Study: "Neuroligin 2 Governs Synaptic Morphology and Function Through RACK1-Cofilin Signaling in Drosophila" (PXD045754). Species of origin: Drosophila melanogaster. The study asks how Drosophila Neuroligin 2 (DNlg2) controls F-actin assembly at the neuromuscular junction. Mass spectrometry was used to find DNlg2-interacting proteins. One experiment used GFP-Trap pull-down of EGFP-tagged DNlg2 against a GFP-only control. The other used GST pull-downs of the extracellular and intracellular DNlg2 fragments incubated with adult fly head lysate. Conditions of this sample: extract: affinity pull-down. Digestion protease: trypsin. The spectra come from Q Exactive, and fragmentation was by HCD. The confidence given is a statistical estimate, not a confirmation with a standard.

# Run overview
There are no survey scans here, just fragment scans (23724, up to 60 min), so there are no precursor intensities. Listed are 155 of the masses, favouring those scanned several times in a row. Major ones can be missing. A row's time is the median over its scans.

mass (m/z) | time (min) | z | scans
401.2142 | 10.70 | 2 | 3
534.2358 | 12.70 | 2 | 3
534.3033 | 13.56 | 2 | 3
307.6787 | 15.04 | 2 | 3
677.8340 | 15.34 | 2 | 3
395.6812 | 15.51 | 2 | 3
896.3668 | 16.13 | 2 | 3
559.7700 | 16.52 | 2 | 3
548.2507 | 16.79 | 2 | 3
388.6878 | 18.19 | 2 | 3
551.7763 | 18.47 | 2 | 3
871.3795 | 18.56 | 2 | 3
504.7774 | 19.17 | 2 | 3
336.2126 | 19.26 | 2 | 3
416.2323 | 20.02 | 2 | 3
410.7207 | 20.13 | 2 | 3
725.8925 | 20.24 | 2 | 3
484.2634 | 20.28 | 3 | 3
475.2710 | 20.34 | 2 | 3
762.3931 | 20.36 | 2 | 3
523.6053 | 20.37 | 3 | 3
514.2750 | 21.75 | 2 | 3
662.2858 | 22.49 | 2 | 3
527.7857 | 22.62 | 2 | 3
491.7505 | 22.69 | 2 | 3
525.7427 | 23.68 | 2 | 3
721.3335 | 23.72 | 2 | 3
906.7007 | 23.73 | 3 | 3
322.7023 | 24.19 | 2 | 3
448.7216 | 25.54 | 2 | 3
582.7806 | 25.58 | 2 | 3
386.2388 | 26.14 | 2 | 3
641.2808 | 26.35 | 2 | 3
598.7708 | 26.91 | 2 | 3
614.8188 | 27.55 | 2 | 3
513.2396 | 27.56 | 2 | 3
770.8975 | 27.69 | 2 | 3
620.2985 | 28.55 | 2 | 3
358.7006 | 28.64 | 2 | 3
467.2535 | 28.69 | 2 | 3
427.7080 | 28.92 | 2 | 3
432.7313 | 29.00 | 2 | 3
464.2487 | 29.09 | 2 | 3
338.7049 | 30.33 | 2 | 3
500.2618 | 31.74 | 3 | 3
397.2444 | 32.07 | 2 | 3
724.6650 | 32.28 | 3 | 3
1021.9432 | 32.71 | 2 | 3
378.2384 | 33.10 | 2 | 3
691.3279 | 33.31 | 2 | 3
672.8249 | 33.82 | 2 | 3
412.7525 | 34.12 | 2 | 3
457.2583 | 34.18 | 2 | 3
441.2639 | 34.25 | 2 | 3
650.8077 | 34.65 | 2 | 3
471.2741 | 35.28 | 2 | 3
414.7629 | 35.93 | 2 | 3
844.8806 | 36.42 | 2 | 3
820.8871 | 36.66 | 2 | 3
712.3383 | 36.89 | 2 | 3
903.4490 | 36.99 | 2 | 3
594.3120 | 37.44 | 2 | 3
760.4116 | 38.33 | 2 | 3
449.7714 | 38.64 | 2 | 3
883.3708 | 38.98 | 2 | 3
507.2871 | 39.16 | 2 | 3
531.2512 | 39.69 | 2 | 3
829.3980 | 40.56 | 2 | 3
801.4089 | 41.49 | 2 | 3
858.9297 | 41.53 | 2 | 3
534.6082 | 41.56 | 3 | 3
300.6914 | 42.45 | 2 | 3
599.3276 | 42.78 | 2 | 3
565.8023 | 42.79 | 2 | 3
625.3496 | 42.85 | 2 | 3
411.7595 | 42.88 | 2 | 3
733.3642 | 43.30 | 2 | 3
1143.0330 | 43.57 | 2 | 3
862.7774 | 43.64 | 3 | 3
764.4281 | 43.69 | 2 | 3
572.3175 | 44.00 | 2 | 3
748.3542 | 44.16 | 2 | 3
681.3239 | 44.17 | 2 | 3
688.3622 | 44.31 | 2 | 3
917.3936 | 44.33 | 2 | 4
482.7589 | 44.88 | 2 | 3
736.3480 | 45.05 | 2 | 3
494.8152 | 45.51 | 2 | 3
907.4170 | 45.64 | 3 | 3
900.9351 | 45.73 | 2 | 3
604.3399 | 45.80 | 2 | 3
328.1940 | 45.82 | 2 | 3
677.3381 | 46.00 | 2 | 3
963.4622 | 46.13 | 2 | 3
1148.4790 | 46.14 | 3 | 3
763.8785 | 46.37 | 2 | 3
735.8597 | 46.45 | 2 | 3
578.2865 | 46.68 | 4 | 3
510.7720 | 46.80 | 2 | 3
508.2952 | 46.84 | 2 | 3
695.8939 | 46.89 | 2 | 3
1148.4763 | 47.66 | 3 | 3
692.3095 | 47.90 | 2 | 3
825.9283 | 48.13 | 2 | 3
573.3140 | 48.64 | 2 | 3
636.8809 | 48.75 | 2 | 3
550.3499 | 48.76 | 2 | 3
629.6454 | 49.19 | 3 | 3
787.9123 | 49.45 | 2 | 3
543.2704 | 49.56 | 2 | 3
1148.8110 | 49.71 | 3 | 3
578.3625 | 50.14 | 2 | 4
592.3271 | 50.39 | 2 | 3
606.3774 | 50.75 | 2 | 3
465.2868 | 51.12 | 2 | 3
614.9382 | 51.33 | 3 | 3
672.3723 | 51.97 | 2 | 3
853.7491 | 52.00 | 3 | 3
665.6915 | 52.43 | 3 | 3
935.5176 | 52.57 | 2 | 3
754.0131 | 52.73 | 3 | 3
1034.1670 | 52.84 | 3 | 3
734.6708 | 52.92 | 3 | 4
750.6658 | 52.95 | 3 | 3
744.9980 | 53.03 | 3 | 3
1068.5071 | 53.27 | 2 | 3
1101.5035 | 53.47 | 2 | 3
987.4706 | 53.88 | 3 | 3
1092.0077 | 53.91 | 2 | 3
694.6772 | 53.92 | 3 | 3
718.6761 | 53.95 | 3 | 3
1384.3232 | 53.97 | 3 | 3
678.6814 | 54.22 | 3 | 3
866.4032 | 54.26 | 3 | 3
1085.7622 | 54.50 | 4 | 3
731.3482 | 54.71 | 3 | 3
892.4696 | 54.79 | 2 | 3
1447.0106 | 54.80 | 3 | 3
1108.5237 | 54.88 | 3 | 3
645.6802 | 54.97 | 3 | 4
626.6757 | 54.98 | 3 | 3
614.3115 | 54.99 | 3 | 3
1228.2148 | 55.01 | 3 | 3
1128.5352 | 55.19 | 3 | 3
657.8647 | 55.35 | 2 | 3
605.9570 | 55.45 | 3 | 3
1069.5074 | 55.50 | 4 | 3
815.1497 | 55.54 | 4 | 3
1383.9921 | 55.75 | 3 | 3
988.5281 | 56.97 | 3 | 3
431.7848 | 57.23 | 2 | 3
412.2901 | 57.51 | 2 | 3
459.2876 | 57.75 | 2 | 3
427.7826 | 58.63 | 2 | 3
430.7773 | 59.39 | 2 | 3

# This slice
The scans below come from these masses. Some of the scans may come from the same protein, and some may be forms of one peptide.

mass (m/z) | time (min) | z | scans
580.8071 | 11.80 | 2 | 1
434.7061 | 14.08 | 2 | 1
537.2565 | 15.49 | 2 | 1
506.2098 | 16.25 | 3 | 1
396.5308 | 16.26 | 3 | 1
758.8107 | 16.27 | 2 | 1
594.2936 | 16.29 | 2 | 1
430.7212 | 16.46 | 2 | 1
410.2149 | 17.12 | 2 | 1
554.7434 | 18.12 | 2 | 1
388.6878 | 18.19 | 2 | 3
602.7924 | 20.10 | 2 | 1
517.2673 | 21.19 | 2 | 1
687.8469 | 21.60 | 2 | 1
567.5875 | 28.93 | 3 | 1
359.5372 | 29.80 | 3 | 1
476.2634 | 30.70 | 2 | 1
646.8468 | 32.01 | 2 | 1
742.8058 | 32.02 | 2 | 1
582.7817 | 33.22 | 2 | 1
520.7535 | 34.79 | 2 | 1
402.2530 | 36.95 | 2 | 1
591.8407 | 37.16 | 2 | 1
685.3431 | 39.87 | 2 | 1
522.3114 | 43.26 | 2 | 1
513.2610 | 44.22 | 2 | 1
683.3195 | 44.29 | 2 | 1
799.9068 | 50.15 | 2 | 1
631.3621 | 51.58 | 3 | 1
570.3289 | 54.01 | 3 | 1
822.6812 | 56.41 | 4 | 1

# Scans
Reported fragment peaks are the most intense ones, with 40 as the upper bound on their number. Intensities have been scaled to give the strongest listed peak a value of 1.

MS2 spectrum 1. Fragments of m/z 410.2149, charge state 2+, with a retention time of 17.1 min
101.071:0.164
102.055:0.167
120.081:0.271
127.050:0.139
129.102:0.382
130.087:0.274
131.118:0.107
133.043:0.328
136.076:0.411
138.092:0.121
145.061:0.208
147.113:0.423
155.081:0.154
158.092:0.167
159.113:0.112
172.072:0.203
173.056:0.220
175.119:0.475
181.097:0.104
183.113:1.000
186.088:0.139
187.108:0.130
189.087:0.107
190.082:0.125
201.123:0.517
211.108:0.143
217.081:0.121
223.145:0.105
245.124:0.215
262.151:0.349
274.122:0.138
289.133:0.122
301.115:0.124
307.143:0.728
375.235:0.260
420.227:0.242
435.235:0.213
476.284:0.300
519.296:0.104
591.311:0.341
Interpretation: EVDTISR (95%)
From: Vesicle-associated membrane protein 7 (Vamp7, Q7JYX5)
Matched peaks:
a1	102.055
y1-NH3	158.092
y1	175.119
a2	201.123
b2-H2O	211.108
y2-NH3	245.124
y2	262.151
y3	375.235
y4	476.284
y5	591.311

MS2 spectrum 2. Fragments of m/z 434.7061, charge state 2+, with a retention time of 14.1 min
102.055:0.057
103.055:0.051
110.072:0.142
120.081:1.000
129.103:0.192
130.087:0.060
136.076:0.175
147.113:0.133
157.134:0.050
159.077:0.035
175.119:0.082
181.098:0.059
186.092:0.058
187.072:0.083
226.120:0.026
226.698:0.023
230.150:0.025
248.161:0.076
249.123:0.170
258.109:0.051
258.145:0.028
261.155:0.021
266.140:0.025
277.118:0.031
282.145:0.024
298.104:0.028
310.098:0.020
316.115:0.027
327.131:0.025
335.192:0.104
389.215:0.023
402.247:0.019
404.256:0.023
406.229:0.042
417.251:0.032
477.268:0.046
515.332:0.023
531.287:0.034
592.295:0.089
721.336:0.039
Interpretation: FEDAASTK (99%)
From: Intermembrane lipid transfer protein Vps13 (Vps13, A1Z713)
Matched peaks:
E immonium	102.055
F immonium	120.081
y1-H2O	129.103
y1-NH3	130.087
y1	147.113
internal AS	159.077
internal DA	187.072
y2-H2O	230.150
y2	248.161
a2	249.123
internal DAA	258.109
b2	277.118
internal EDA-H2O	298.104
internal EDA	316.115
y3	335.192
y4	406.229
y5	477.268
y6	592.295
y7	721.336

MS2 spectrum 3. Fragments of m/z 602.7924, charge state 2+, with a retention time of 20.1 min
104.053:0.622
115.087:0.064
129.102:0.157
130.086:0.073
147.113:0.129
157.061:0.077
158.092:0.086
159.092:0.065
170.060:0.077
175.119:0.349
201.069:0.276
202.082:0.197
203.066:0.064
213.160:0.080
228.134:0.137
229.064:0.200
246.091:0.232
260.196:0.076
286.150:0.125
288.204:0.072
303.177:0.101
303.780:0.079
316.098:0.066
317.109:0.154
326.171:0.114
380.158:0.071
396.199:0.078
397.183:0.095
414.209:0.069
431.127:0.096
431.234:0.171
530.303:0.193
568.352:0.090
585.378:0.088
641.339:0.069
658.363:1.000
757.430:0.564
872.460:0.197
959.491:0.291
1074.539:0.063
Interpretation: MNSDVGAVQQR (99%)
From: LD25952p (Acbp7, Q9VQI6)
Matched peaks:
M immonium	104.053
y1-NH3	158.092
y1	175.119
internal NS	202.082
internal SD	203.066
internal VQ	228.134
b2-NH3	229.064
b2	246.091
y2-NH3	286.150
y2	303.177
b3-NH3	316.098
internal NSD	317.109
y3-NH3	414.209
b4-NH3	431.127
y3	431.234
y4	530.303
y6-NH3	641.339
y6	658.363
y7	757.430
y8	872.460
y9	959.491

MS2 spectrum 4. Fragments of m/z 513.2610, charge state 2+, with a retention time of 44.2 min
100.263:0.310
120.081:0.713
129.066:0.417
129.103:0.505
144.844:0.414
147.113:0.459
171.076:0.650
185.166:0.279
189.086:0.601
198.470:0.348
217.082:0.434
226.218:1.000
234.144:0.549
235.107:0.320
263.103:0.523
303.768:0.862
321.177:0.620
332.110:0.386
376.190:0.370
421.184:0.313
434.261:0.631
Interpretation: TDDFLLSSK (99%)
From: Probable cytochrome P450 6a20 (Cyp6a20, Q9V773)
Matched peaks:
F immonium	120.081
y1-H2O	129.103
y1	147.113
a2	189.086
b2	217.082
y2	234.144
internal DF-CO	235.107
internal DF	263.103
y3	321.177
b3	332.110
internal DFL	376.190
y4	434.261

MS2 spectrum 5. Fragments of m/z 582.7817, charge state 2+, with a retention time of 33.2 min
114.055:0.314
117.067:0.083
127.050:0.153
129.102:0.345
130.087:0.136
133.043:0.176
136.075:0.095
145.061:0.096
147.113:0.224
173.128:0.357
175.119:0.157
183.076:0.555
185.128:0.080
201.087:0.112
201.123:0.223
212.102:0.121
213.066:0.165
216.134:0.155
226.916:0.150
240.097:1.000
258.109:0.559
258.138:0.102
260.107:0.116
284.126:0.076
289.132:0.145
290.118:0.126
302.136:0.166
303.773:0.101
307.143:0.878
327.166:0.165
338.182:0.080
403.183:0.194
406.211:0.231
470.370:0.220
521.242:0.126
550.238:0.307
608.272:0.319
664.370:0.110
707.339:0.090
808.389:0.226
Interpretation: [Acetyl]-ASGVTVSDVC[Carbamidomethyl]K (99%)
From: Cofilin/actin-depolymerizing factor homolog (tsr, P45594)
Matched peaks:
b1	114.055
internal SG-CO	117.067
internal SG-H2O	127.050
y1-H2O	129.102
y1-NH3	130.087
C(cam) immonium	133.043
internal SG	145.061
y1	147.113
internal VT-CO	173.128
b2-H2O	183.076
b2	201.087
internal VT	201.123
b3-H2O	240.097
b3	258.109
internal VC[Carbamidomethyl]	260.107
internal VSD-H2O	284.126
y2-H2O	289.132
y2-NH3	290.118
internal VSD	302.136
y2	307.143
internal TVSD	403.183
y3	406.211
y4	521.242
y5	608.272
y6	707.339
y7	808.389

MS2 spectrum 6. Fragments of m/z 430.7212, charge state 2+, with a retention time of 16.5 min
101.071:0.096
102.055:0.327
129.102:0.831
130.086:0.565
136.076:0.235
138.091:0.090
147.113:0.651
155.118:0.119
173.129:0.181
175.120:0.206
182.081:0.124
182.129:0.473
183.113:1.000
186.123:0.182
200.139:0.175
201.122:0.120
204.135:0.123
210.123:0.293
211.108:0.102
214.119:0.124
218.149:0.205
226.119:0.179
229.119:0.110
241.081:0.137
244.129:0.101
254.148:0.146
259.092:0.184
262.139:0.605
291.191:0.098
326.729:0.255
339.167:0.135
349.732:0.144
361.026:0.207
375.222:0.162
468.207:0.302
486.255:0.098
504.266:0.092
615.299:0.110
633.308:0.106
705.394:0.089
Interpretation: QVEEIDK (99%)
From: Spectrin beta chain (beta-Spec, Q00963)
Matched peaks:
a1	101.071
E immonium	102.055
y1-H2O	129.102
y1-NH3	130.086
y1	147.113
a2	200.139
b2-H2O	210.123
b2-NH3	211.108
y2-H2O	244.129
y2	262.139
b3-H2O	339.167
y3	375.222
b4-H2O	468.207
y4-H2O	486.255
y4	504.266
y5-H2O	615.299
y5	633.308

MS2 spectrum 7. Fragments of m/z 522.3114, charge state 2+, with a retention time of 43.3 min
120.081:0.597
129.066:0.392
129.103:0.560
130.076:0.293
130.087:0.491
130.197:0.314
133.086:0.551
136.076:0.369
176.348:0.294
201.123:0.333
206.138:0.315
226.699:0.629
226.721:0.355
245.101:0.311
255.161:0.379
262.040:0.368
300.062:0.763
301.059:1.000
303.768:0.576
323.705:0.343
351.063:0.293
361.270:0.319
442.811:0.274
Interpretation: no confident match

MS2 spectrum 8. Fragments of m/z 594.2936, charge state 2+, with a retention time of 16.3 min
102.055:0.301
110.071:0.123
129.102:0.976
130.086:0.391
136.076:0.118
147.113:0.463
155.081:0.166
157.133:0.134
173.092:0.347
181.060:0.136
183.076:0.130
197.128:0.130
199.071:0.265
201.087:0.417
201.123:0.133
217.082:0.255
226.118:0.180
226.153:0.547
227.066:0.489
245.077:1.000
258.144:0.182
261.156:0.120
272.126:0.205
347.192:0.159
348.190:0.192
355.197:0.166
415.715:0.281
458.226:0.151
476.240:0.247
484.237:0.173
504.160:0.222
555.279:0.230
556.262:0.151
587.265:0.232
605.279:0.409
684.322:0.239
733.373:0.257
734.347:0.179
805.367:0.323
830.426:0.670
Interpretation: EDIPKEEAEK (99%)
From: GM03767p (mRpL12, Q9VSR5)
Matched peaks:
a1	102.055
y1-H2O	129.102
y1-NH3	130.086
y1	147.113
internal EA-CO	173.092
internal EA-H2O	183.076
internal EA	201.087
a2	217.082
internal PK	226.153
b2-H2O	227.066
b2	245.077
y2-H2O	258.144
y3	347.192
internal PKE	355.197
y7²⁺	415.715
y4-H2O	458.226
y4	476.240
internal PKEE	484.237
internal PKEEA	555.279
y5-H2O	587.265
y5	605.279
internal PKEEAE	684.322
y6	733.373
y7	830.426

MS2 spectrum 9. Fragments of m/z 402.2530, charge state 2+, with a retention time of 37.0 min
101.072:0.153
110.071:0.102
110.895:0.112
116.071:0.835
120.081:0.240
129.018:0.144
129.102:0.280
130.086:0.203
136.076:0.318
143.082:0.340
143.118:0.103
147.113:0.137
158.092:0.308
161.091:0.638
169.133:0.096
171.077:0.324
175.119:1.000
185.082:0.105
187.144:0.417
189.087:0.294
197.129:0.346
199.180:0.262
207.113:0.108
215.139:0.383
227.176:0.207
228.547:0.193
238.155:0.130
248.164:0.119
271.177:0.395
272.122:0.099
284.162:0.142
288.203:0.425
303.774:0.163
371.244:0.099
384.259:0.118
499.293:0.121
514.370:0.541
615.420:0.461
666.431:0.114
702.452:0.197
Interpretation: TSTLILR (85%); alternatively TSTILIR (15%)
Mass alone cannot separate the I and L versions.
From: T-complex protein 1 subunit eta (CCT7, Q9VHL2)
Matched peaks for the first candidate:
y1-NH3	158.092
a2	161.091
b2-H2O	171.077
y1	175.119
internal TL-CO	187.144
b2	189.087
internal TL-H2O	197.129
internal LI-CO	199.180
internal TL	215.139
internal LI	227.176
y2-NH3	271.177
b3-H2O	272.122
y2	288.203
y3-NH3	384.259
y4	514.370
y5	615.420
y6	702.452

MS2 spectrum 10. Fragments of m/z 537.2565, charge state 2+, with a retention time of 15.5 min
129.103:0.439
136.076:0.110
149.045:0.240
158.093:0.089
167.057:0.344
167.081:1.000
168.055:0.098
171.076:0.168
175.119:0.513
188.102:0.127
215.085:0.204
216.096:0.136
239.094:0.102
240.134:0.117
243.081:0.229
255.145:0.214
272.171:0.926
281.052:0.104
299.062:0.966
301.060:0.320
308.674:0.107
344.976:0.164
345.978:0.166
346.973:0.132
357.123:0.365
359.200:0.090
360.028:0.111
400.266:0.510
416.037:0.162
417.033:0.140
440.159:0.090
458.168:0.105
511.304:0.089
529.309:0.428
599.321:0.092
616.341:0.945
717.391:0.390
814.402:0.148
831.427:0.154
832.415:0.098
Interpretation: [Gln->pyro-Glu]-QMNTSEKPR (99%)
From: Spectrin beta chain (beta-Spec, Q00963)
Matched peaks:
y1-NH3	158.093
y1	175.119
internal NT-CO	188.102
a2	215.085
internal NT	216.096
b2	243.081
y2-NH3	255.145
y2	272.171
y5²⁺	308.674
b3	357.123
y6²⁺	359.200
y3	400.266
b4-H2O	440.159
b4	458.168
y4-H2O	511.304
y4	529.309
y5-NH3	599.321
y5	616.341
y6	717.391
y7-NH3	814.402
y7	831.427

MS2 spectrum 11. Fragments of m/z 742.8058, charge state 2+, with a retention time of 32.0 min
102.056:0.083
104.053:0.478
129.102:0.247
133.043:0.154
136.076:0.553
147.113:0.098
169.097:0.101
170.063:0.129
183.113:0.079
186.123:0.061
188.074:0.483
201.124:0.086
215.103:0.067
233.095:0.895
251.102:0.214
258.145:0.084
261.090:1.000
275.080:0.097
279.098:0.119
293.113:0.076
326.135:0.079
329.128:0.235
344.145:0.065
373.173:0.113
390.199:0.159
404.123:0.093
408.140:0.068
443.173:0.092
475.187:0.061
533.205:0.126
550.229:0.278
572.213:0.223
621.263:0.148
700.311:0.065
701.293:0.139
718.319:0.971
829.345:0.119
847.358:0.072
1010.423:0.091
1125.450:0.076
Interpretation: MEVDYEPAC[Carbamidomethyl]NEK (99%)
From: GH11341p (Rpn5, Q9V3Z4)
Matched peaks:
E immonium	102.056
M immonium	104.053
y1-H2O	129.102
C(cam) immonium	133.043
Y immonium	136.076
y1	147.113
internal PA	169.097
internal VD	215.103
a2	233.095
internal DY-CO	251.102
y2-H2O	258.145
b2	261.090
internal C[Carbamidomethyl]N	275.080
internal DY	279.098
internal YE	293.113
internal EVD-H2O	326.135
internal PAC[Carbamidomethyl]	329.128
internal EVD	344.145
y3-NH3	373.173
y3	390.199
internal C[Carbamidomethyl]NE	404.123
internal DYE	408.140
internal PAC[Carbamidomethyl]N	443.173
b4	475.187
y4-NH3	533.205
y4	550.229
internal PAC[Carbamidomethyl]NE	572.213
y5	621.263
y6-H2O	700.311
y6-NH3	701.293
y6	718.319
y7-H2O	829.345
y7	847.358
y8	1010.423
y9	1125.450

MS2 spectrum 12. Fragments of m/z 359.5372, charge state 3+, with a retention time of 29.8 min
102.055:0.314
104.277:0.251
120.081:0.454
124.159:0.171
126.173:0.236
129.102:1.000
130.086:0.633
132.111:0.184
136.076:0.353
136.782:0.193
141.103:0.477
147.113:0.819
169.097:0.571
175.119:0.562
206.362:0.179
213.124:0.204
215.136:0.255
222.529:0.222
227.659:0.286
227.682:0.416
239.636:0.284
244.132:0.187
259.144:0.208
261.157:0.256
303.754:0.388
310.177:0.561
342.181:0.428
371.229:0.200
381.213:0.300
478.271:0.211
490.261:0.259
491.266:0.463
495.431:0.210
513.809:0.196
Interpretation: KLEEVPAYK (99%)
From: GH11341p (Rpn5, Q9V3Z4)
Matched peaks:
E immonium	102.055
y1-H2O	129.102
y1-NH3	130.086
Y immonium	136.076
y1	147.113
y4²⁺	239.636
y2	310.177
b3	371.229
y3	381.213
y4	478.271

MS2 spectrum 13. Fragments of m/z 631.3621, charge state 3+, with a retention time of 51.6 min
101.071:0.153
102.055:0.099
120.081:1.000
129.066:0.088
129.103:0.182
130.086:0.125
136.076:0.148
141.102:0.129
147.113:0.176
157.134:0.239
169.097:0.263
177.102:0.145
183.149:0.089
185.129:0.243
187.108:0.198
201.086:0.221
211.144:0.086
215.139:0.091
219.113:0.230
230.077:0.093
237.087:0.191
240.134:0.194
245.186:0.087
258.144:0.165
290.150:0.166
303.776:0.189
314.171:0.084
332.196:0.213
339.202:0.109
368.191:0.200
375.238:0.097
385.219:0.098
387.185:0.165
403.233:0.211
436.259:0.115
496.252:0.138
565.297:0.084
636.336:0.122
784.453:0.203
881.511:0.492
Interpretation: IAFAIPAAQQPPLQEAVK (90%)
From: LD36566p (CG1532, Q7K0S8)
Matched peaks:
Q immonium	101.071
E immonium	102.055
F immonium	120.081
y1-H2O	129.103
y1-NH3	130.086
internal PA-CO	141.102
y1	147.113
a2	157.134
internal PA	169.097
internal IP-CO	183.149
b2	185.129
internal EA	201.086
internal IP	211.144
internal AF	219.113
internal PAA	240.134
internal AFA	290.150
b3	332.196
internal PLQ	339.202
internal PAAQ	368.191
a4	375.238
b4-H2O	385.219
b4	403.233
internal PAAQQ	496.252
internal PPLQE	565.297
internal PPLQEA	636.336
y7	784.453
y8	881.511

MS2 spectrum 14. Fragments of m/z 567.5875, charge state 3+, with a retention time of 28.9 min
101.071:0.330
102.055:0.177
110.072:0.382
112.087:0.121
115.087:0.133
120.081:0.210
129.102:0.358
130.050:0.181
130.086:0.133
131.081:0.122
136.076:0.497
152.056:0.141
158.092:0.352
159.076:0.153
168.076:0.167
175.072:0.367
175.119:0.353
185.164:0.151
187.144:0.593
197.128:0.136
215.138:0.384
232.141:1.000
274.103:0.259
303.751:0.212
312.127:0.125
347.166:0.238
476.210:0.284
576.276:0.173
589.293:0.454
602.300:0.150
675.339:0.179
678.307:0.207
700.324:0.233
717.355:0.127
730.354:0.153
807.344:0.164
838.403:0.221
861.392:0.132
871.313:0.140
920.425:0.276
Interpretation: DSNSNHSELQLEDGR (99%)
From: Ubiquinone biosynthesis monooxygenase COQ6, mitochondrial (Coq6, Q9VMQ5)
Matched peaks:
Q immonium	101.071
E immonium	102.055
H immonium	110.072
R-NH3 immonium	112.087
y1-NH3	158.092
a2	175.072
y1	175.119
y2	232.141
y3	347.166
y4	476.210
y5	589.293
y6-NH3	700.324
y6	717.355
b8	871.313

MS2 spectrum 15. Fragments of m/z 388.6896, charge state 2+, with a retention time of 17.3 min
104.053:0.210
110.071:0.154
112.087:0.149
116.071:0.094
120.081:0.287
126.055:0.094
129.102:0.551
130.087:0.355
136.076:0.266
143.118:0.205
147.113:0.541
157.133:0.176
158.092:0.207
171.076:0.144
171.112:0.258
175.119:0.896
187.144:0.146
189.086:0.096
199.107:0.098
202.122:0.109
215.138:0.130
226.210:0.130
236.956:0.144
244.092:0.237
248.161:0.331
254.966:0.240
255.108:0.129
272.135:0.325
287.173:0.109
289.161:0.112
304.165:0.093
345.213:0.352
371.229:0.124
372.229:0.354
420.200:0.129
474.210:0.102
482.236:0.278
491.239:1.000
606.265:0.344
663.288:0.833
Interpretation: LGDAMNR (99%)
From: Intermembrane lipid transfer protein Vps13 (Vps13, A1Z713)
Matched peaks:
M immonium	104.053
R-NH3 immonium	112.087
a2	143.118
y1-NH3	158.092
b2	171.112
y1	175.119
internal GDA	244.092
y2-NH3	272.135
y2	289.161
y3	420.200
y4-NH3	474.210
y4	491.239
y5	606.265
y6	663.288

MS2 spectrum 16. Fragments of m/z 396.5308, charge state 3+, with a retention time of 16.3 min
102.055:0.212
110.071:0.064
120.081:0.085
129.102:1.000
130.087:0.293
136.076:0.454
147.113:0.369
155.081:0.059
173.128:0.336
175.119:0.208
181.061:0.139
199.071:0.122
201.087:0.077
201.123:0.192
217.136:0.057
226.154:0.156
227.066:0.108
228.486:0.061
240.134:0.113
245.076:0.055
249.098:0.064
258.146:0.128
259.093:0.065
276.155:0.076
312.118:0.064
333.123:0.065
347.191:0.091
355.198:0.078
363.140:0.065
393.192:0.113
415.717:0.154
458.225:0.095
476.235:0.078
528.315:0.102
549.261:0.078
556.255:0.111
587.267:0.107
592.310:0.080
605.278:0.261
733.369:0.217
The same neutral mass as scan 8, at another charge and at about the same time. The peaks in common include scan 8's b2, y1, y3, y4, y5, y6 and y7²⁺.
Interpretation: EDIPKEEAEK (99%)
From: GM03767p (mRpL12, Q9VSR5)
Matched peaks:
a1	102.055
y1-H2O	129.102
y1-NH3	130.087
y1	147.113
b2-H2O	227.066
b2	245.076
y2-H2O	258.146
y2	276.155
y3	347.191
internal PKE	355.198
y7²⁺	415.717
y4-H2O	458.225
y4	476.235
y5-H2O	587.267
y5	605.278
y6	733.369

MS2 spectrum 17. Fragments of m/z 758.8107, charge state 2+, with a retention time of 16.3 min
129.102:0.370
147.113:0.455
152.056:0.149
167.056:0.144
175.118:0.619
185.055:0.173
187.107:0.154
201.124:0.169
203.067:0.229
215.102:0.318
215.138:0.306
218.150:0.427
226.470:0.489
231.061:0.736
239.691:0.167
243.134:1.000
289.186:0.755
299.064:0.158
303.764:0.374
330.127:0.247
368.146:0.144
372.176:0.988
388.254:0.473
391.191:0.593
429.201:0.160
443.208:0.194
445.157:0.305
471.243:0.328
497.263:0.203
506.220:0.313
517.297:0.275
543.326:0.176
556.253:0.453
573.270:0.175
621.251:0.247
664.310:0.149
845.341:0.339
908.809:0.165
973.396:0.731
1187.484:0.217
Interpretation: DDVDVGASHDDSER (99%)
From: Spectrin beta chain (beta-Spec, Q00963)
Matched peaks:
y1	175.118
a2	203.067
b2	231.061
b3	330.127
y3	391.191
internal DVDV	429.201
b4	445.157
y4	506.220
y5	621.251
y7	845.341
y9	973.396
y11	1187.484

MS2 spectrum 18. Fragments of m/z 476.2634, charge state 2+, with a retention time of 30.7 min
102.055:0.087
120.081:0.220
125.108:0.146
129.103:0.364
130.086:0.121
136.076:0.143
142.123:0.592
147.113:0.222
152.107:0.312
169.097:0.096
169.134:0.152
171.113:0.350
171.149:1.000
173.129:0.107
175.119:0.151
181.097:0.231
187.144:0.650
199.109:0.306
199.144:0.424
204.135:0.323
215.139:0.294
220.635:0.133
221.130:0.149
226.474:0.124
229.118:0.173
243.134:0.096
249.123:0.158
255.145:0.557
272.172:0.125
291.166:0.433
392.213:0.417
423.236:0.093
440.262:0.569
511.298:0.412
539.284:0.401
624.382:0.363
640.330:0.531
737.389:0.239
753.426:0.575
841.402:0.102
Interpretation: LTPTFTSGK (90%)
From: Probable cytochrome P450 6a20 (Cyp6a20, Q9V773) (or a close relative)
Matched peaks:
F immonium	120.081
y1-H2O	129.103
y1-NH3	130.086
y1	147.113
a2	187.144
y2	204.135
b2	215.139
y3	291.166
y4	392.213
y5	539.284
y6	640.330
y7	737.389
Probable co-eluting peptide: VVEIAPAPR (2+), giving y1 175.119, b2 199.144, y2 272.172, y4 440.262, y5 511.298, y6 624.382, y7 753.426

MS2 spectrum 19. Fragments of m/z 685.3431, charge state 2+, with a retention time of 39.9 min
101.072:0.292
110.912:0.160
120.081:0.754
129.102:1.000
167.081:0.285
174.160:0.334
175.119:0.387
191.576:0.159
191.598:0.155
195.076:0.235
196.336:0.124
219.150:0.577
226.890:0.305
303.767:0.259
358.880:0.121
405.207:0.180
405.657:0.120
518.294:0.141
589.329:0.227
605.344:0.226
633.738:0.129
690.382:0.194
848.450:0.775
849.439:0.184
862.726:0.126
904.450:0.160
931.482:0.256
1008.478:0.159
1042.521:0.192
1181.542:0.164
Interpretation: FVQM[Oxidation]GTTAITER (99%)
From: Probable cytochrome P450 6a20 (Cyp6a20, Q9V773)
Matched peaks:
Q immonium	101.072
F immonium	120.081
y1	175.119
a2	219.150
y3	405.207
y4	518.294
y5	589.329
y6	690.382
y8	848.450
y9-CH4SO	931.482

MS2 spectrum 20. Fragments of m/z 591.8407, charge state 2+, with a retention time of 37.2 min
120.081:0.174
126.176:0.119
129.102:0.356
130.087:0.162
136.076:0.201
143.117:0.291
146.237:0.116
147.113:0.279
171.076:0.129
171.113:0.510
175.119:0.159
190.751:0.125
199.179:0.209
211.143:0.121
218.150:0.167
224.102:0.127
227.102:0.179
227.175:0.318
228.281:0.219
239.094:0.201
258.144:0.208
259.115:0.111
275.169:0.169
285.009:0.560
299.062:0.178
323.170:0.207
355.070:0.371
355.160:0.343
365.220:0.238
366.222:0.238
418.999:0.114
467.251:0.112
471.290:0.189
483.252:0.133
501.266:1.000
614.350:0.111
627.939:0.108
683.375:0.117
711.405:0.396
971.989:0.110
Interpretation: VATSIPLPEQK (95%)
From: Intermembrane lipid transfer protein Vps13 (Vps13, A1Z713)
Matched peaks:
y1-H2O	129.102
y1-NH3	130.087
a2	143.117
y1	147.113
b2	171.113
y2-NH3	258.144
y2	275.169
internal PEQ	355.160
y4-H2O	483.252
y4	501.266
y5	614.350
y6	711.405

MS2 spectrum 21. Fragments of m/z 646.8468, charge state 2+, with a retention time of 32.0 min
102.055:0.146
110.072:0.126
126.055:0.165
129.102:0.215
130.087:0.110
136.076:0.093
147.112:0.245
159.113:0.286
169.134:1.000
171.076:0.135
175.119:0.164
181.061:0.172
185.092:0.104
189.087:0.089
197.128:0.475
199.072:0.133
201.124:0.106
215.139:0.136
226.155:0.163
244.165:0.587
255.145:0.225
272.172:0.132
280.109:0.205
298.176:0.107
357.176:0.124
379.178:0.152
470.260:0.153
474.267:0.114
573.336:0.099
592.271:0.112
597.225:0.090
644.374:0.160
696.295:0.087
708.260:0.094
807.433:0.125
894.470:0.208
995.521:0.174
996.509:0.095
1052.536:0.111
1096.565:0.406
Interpretation: PVTTSYAVTTPR (99%)
From: Protein anoxia up-regulated (fau, C0HK95)
Matched peaks:
Y immonium	136.076
a2	169.134
internal TS-H2O	171.076
y1	175.119
internal TS	189.087
b2	197.128
internal VT	201.124
y2-NH3	255.145
y2	272.172
b3	298.176
y4	474.267
y5	573.336
y6	644.374
y7	807.433
y8	894.470
y9	995.521
y10	1096.565

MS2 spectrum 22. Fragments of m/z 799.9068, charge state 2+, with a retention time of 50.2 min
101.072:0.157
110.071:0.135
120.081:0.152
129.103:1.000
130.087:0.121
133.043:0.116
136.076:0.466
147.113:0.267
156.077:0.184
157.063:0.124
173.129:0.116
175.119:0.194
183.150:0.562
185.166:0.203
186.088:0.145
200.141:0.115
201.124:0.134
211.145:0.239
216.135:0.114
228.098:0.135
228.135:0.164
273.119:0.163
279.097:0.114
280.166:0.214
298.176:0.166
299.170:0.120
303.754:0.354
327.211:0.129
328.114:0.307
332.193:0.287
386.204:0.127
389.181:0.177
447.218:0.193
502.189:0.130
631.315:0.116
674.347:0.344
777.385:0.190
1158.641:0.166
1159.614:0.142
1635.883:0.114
Interpretation: DDPLSANLVNIDGQK (80%)
From: Probable cytochrome P450 6a20 (Cyp6a20, Q9V773), if the peptide is right
Matched peaks:
Q immonium	101.072
y1-H2O	129.103
y1-NH3	130.087
y1	147.113
b3	328.114
y3	332.193
y4	447.218
y6	674.347

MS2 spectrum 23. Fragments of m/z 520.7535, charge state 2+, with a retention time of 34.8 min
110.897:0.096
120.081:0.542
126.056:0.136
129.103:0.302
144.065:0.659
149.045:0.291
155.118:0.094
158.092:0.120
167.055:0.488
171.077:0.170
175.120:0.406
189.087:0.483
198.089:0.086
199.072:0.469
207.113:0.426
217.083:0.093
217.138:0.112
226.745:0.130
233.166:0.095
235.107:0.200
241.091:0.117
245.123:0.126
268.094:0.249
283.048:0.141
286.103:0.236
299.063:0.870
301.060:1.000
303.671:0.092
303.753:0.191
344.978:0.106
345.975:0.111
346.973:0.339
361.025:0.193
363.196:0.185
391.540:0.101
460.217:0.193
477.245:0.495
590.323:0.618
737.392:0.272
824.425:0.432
Interpretation: DTSFLNTSR (99%)
From: GH11341p (Rpn5, Q9V3Z4)
Matched peaks:
F immonium	120.081
y1-NH3	158.092
y1	175.120
a2	189.087
b2-H2O	199.072
internal SF-CO	207.113
b2	217.083
internal SF	235.107
y2-NH3	245.123
b3-H2O	286.103
y3	363.196
y4-NH3	460.217
y4	477.245
y5	590.323
y6	737.392
y7	824.425

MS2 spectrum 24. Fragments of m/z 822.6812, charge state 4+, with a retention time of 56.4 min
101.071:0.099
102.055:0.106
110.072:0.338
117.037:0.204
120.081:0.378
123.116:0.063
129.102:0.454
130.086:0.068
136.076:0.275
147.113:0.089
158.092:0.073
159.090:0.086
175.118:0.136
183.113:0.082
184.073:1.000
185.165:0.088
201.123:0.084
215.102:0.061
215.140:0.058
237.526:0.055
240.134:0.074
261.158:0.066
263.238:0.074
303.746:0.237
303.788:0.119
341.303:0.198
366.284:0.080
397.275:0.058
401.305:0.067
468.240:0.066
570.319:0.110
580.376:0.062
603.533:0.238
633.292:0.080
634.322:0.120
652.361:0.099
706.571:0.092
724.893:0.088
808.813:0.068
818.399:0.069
Interpretation: unassigned

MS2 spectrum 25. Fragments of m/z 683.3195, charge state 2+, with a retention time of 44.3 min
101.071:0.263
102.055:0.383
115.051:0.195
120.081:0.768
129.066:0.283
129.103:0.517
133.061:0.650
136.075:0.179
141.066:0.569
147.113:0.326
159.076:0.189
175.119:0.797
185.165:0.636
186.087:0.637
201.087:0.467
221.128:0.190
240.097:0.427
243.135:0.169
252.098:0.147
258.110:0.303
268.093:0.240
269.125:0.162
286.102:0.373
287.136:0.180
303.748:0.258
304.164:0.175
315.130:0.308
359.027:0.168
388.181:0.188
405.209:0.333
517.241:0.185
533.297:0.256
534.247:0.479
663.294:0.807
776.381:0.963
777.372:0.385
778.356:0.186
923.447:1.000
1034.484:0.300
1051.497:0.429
Interpretation: GGAEQFLEETER (99%)
From: T-complex protein 1 subunit eta (CCT7, Q9VHL2)
Matched peaks:
Q immonium	101.071
E immonium	102.055
b2	115.051
F immonium	120.081
internal GA	129.066
y1	175.119
b3	186.087
internal AE	201.087
internal EQ-H2O	240.097
internal LE	243.135
internal EQ	258.110
y2-NH3	287.136
y2	304.164
b4	315.130
y3-NH3	388.181
y3	405.209
y4	534.247
y5	663.294
y6	776.381
y7	923.447
y8-NH3	1034.484
y8	1051.497

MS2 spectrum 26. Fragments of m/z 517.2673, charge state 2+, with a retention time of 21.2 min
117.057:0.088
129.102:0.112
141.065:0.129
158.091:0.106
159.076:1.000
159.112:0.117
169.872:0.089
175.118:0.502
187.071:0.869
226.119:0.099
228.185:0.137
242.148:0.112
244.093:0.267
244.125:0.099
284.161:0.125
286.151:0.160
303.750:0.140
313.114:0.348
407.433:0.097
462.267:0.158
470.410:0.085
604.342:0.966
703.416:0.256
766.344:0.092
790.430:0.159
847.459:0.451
Interpretation: DAGSVSTLQR (99%)
From: Spectrin beta chain (beta-Spec, Q00963)
Matched peaks:
y1-NH3	158.091
a2	159.076
y1	175.118
b2	187.071
internal LQ	242.148
b3	244.093
y2-NH3	286.151
b4-H2O	313.114
y5	604.342
y6	703.416
y7	790.430
y8	847.459

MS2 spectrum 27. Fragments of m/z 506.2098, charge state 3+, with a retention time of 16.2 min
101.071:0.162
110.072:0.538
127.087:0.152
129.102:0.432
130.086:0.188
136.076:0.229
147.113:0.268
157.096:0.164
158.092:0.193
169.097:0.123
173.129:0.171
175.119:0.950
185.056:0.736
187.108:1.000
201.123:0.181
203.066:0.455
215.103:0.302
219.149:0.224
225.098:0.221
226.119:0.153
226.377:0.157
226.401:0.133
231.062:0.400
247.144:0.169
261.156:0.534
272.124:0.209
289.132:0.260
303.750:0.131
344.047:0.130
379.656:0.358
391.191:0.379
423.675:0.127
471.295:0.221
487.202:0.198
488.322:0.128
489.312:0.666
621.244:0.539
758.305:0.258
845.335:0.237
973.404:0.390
Same neutral mass as scan 17, in a different charge state and at about the same time. The peaks in common include scan 17's b2, y1, y3, y5, y7 and y9.
Interpretation: DDVDVGASHDDSER (99%)
From: Spectrin beta chain (beta-Spec, Q00963)
Matched peaks:
H immonium	110.072
y1-NH3	158.092
y1	175.119
a2	203.066
b2	231.062
internal DVG	272.124
y6²⁺	379.656
y3	391.191
y9²⁺	487.202
y5	621.244
y6	758.305
y7	845.335
y9	973.404

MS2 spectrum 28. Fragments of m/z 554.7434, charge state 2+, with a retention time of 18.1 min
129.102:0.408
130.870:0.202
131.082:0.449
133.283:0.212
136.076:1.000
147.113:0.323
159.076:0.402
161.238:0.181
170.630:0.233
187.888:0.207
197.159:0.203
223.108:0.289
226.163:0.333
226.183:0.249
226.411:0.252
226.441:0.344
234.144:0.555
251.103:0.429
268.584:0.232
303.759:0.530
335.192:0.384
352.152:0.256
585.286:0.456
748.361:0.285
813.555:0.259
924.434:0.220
Interpretation: ASSDYSYTSK (99%)
From: Protein anoxia up-regulated (fau, C0HK95)
Matched peaks:
y1-H2O	129.102
a2	131.082
Y immonium	136.076
y1	147.113
b2	159.076
internal YS-CO	223.108
y2	234.144
internal YS	251.103
y3	335.192
internal SYT	352.152
y5	585.286

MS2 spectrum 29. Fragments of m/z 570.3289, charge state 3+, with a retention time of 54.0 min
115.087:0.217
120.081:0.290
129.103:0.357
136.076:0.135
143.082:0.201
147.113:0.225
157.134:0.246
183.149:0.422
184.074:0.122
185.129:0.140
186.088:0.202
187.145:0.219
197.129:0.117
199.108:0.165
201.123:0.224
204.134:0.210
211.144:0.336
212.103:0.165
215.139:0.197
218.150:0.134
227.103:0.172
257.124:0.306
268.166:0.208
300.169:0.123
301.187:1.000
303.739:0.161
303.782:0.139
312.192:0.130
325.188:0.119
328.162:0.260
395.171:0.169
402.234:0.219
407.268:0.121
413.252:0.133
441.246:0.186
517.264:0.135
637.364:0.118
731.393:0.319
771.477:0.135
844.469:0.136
Interpretation: AAGGAILTPLITLDTPGK (90%)
From: LD36566p (CG1532, Q7K0S8)
Matched peaks:
a2	115.087
y1-H2O	129.103
b2	143.082
y1	147.113
internal AI-CO	157.134
internal PL-CO	183.149
internal AI	185.129
internal AGG	186.088
internal LT-CO	187.145
internal LT-H2O	197.129
internal TP	199.108
y2	204.134
internal PL	211.144
internal LT	215.139
b4	257.124
a5	300.169
y3	301.187
internal LTP	312.192
b5	328.162
y4	402.234
a6	413.252
b6	441.246
y5	517.264
b8-H2O	637.364
y7	731.393

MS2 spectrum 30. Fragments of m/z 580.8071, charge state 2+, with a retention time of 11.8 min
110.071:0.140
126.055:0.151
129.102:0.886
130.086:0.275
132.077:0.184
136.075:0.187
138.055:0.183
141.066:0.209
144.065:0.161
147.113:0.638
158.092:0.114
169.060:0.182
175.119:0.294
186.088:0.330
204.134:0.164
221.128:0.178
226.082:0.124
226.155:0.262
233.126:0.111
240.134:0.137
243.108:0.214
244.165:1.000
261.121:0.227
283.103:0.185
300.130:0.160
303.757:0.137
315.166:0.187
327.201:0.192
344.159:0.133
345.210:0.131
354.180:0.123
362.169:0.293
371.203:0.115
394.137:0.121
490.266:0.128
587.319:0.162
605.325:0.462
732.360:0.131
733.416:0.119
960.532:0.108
Interpretation: ANNQKPYTPK (99%)
From: Spectrin beta chain (beta-Spec, Q00963)
Matched peaks:
y1-H2O	129.102
y1-NH3	130.086
Y immonium	136.075
y1	147.113
a2	158.092
b2-NH3	169.060
b2	186.088
y2-H2O	226.155
internal PY-CO	233.126
internal NQ	243.108
y2	244.165
internal PY	261.121
b3-NH3	283.103
b3	300.130
y3-H2O	327.201
internal PYT-H2O	344.159
y3	345.210
internal PYT	362.169
internal NQK	371.203
y4-H2O	490.266
y5-H2O	587.319
y5	605.325
y6	733.416

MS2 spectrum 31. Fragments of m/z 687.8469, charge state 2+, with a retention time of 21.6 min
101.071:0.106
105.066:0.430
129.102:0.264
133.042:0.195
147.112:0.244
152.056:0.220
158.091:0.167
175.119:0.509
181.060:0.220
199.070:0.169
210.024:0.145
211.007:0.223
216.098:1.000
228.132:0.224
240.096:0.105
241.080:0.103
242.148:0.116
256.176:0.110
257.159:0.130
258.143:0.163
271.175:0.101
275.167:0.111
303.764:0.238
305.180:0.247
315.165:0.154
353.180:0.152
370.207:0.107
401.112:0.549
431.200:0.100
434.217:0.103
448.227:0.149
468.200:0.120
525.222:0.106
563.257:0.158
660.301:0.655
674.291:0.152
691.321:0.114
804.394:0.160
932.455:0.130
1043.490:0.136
Interpretation: SQVQQIQEESAK (99%)
From: Spectrin beta chain (beta-Spec, Q00963)
Matched peaks:
Q immonium	101.071
y1-H2O	129.102
y1	147.112
b2-NH3	199.070
b2	216.098
y3	305.180
b3	315.165
internal QQI	370.207
y4	434.217
y5	563.257
y6-NH3	674.291
y6	691.321
y7	804.394
y8	932.455
y9-NH3	1043.490

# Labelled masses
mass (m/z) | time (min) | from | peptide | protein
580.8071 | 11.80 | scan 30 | ANNQKPYTPK | beta-Spec
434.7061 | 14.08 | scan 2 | FEDAASTK | Vps13
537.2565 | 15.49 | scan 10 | [Gln->pyro-Glu]-QMNTSEKPR | beta-Spec
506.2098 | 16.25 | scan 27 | DDVDVGASHDDSER | beta-Spec
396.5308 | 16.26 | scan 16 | EDIPKEEAEK | mRpL12
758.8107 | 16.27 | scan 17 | DDVDVGASHDDSER | beta-Spec
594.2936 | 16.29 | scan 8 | EDIPKEEAEK | mRpL12
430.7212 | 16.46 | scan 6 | QVEEIDK | beta-Spec
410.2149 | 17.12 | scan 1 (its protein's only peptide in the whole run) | EVDTISR | Vamp7 (rests on one peptide)
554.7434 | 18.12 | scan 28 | ASSDYSYTSK | fau
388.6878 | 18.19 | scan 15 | LGDAMNR | Vps13
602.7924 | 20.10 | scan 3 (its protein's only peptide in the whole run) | MNSDVGAVQQR | Acbp7 (rests on one peptide)
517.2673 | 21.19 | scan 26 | DAGSVSTLQR | beta-Spec
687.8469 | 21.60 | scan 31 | SQVQQIQEESAK | beta-Spec
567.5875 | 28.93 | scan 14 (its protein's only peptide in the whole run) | DSNSNHSELQLEDGR | Coq6 (rests on one peptide)
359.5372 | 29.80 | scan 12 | KLEEVPAYK | Rpn5
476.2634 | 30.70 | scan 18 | LTPTFTSGK | Cyp6a20 (or a close relative)
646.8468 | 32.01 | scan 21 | PVTTSYAVTTPR | fau
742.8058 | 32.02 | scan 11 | MEVDYEPAC[Carbamidomethyl]NEK | Rpn5
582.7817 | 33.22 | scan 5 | [Acetyl]-ASGVTVSDVC[Carbamidomethyl]K | tsr
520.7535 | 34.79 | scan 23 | DTSFLNTSR | Rpn5
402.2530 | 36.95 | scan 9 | TSTLILR | CCT7
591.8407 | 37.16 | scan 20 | VATSIPLPEQK | Vps13
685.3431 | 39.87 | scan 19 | FVQM[Oxidation]GTTAITER | Cyp6a20
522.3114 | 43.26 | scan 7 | not assigned | -
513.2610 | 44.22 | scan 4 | TDDFLLSSK | Cyp6a20
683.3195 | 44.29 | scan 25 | GGAEQFLEETER | CCT7
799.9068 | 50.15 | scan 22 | DDPLSANLVNIDGQK (uncertain) | Cyp6a20, if the peptide is right
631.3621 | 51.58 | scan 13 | IAFAIPAAQQPPLQEAVK | LD36566p (Q7K0S8)
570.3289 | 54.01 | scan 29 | AAGGAILTPLITLDTPGK | LD36566p (Q7K0S8)
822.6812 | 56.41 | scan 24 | not assigned | -

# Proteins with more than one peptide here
- Scans 2, 15 and 20: 3 peptides of Intermembrane lipid transfer protein Vps13 (Vps13, A1Z713). These scans cover residues 299-305, 621-628 and 802-812 of its 3321 residues.
- Scans 4, 18 and 19: 3 peptides of Probable cytochrome P450 6a20 (Cyp6a20, Q9V773). These scans cover residues 134-142, 205-216 and 483-491 of its 501 residues. 1 of the peptides could also come from a close relative. Scan 22 may belong here too.
- Scans 6, 10, 17, 26, 27, 30 and 31: 6 peptides of Spectrin beta chain (beta-Spec, Q00963). These scans cover residues 371-380, 1435-1441, 1836-1845, 1859-1870, 1934-1942 and 2127-2140 of its 2291 residues.
- Scans 9 and 25: 2 peptides of T-complex protein 1 subunit eta (CCT7, Q9VHL2). These scans cover residues 368-386 of its 544 residues.
- Scans 11, 12 and 23: 3 peptides of GH11341p (Rpn5, Q9V3Z4). These scans cover residues 14-25, 236-244 and 342-350 of its 502 residues.
- Scans 13 and 29: 2 peptides of LD36566p (CG1532, Q7K0S8). These scans cover residues 208-243 of its 293 residues.
- Scans 21 and 28: 2 peptides of Protein anoxia up-regulated (fau, C0HK95). These scans cover residues 17-28 and 43-52 of its 131 residues.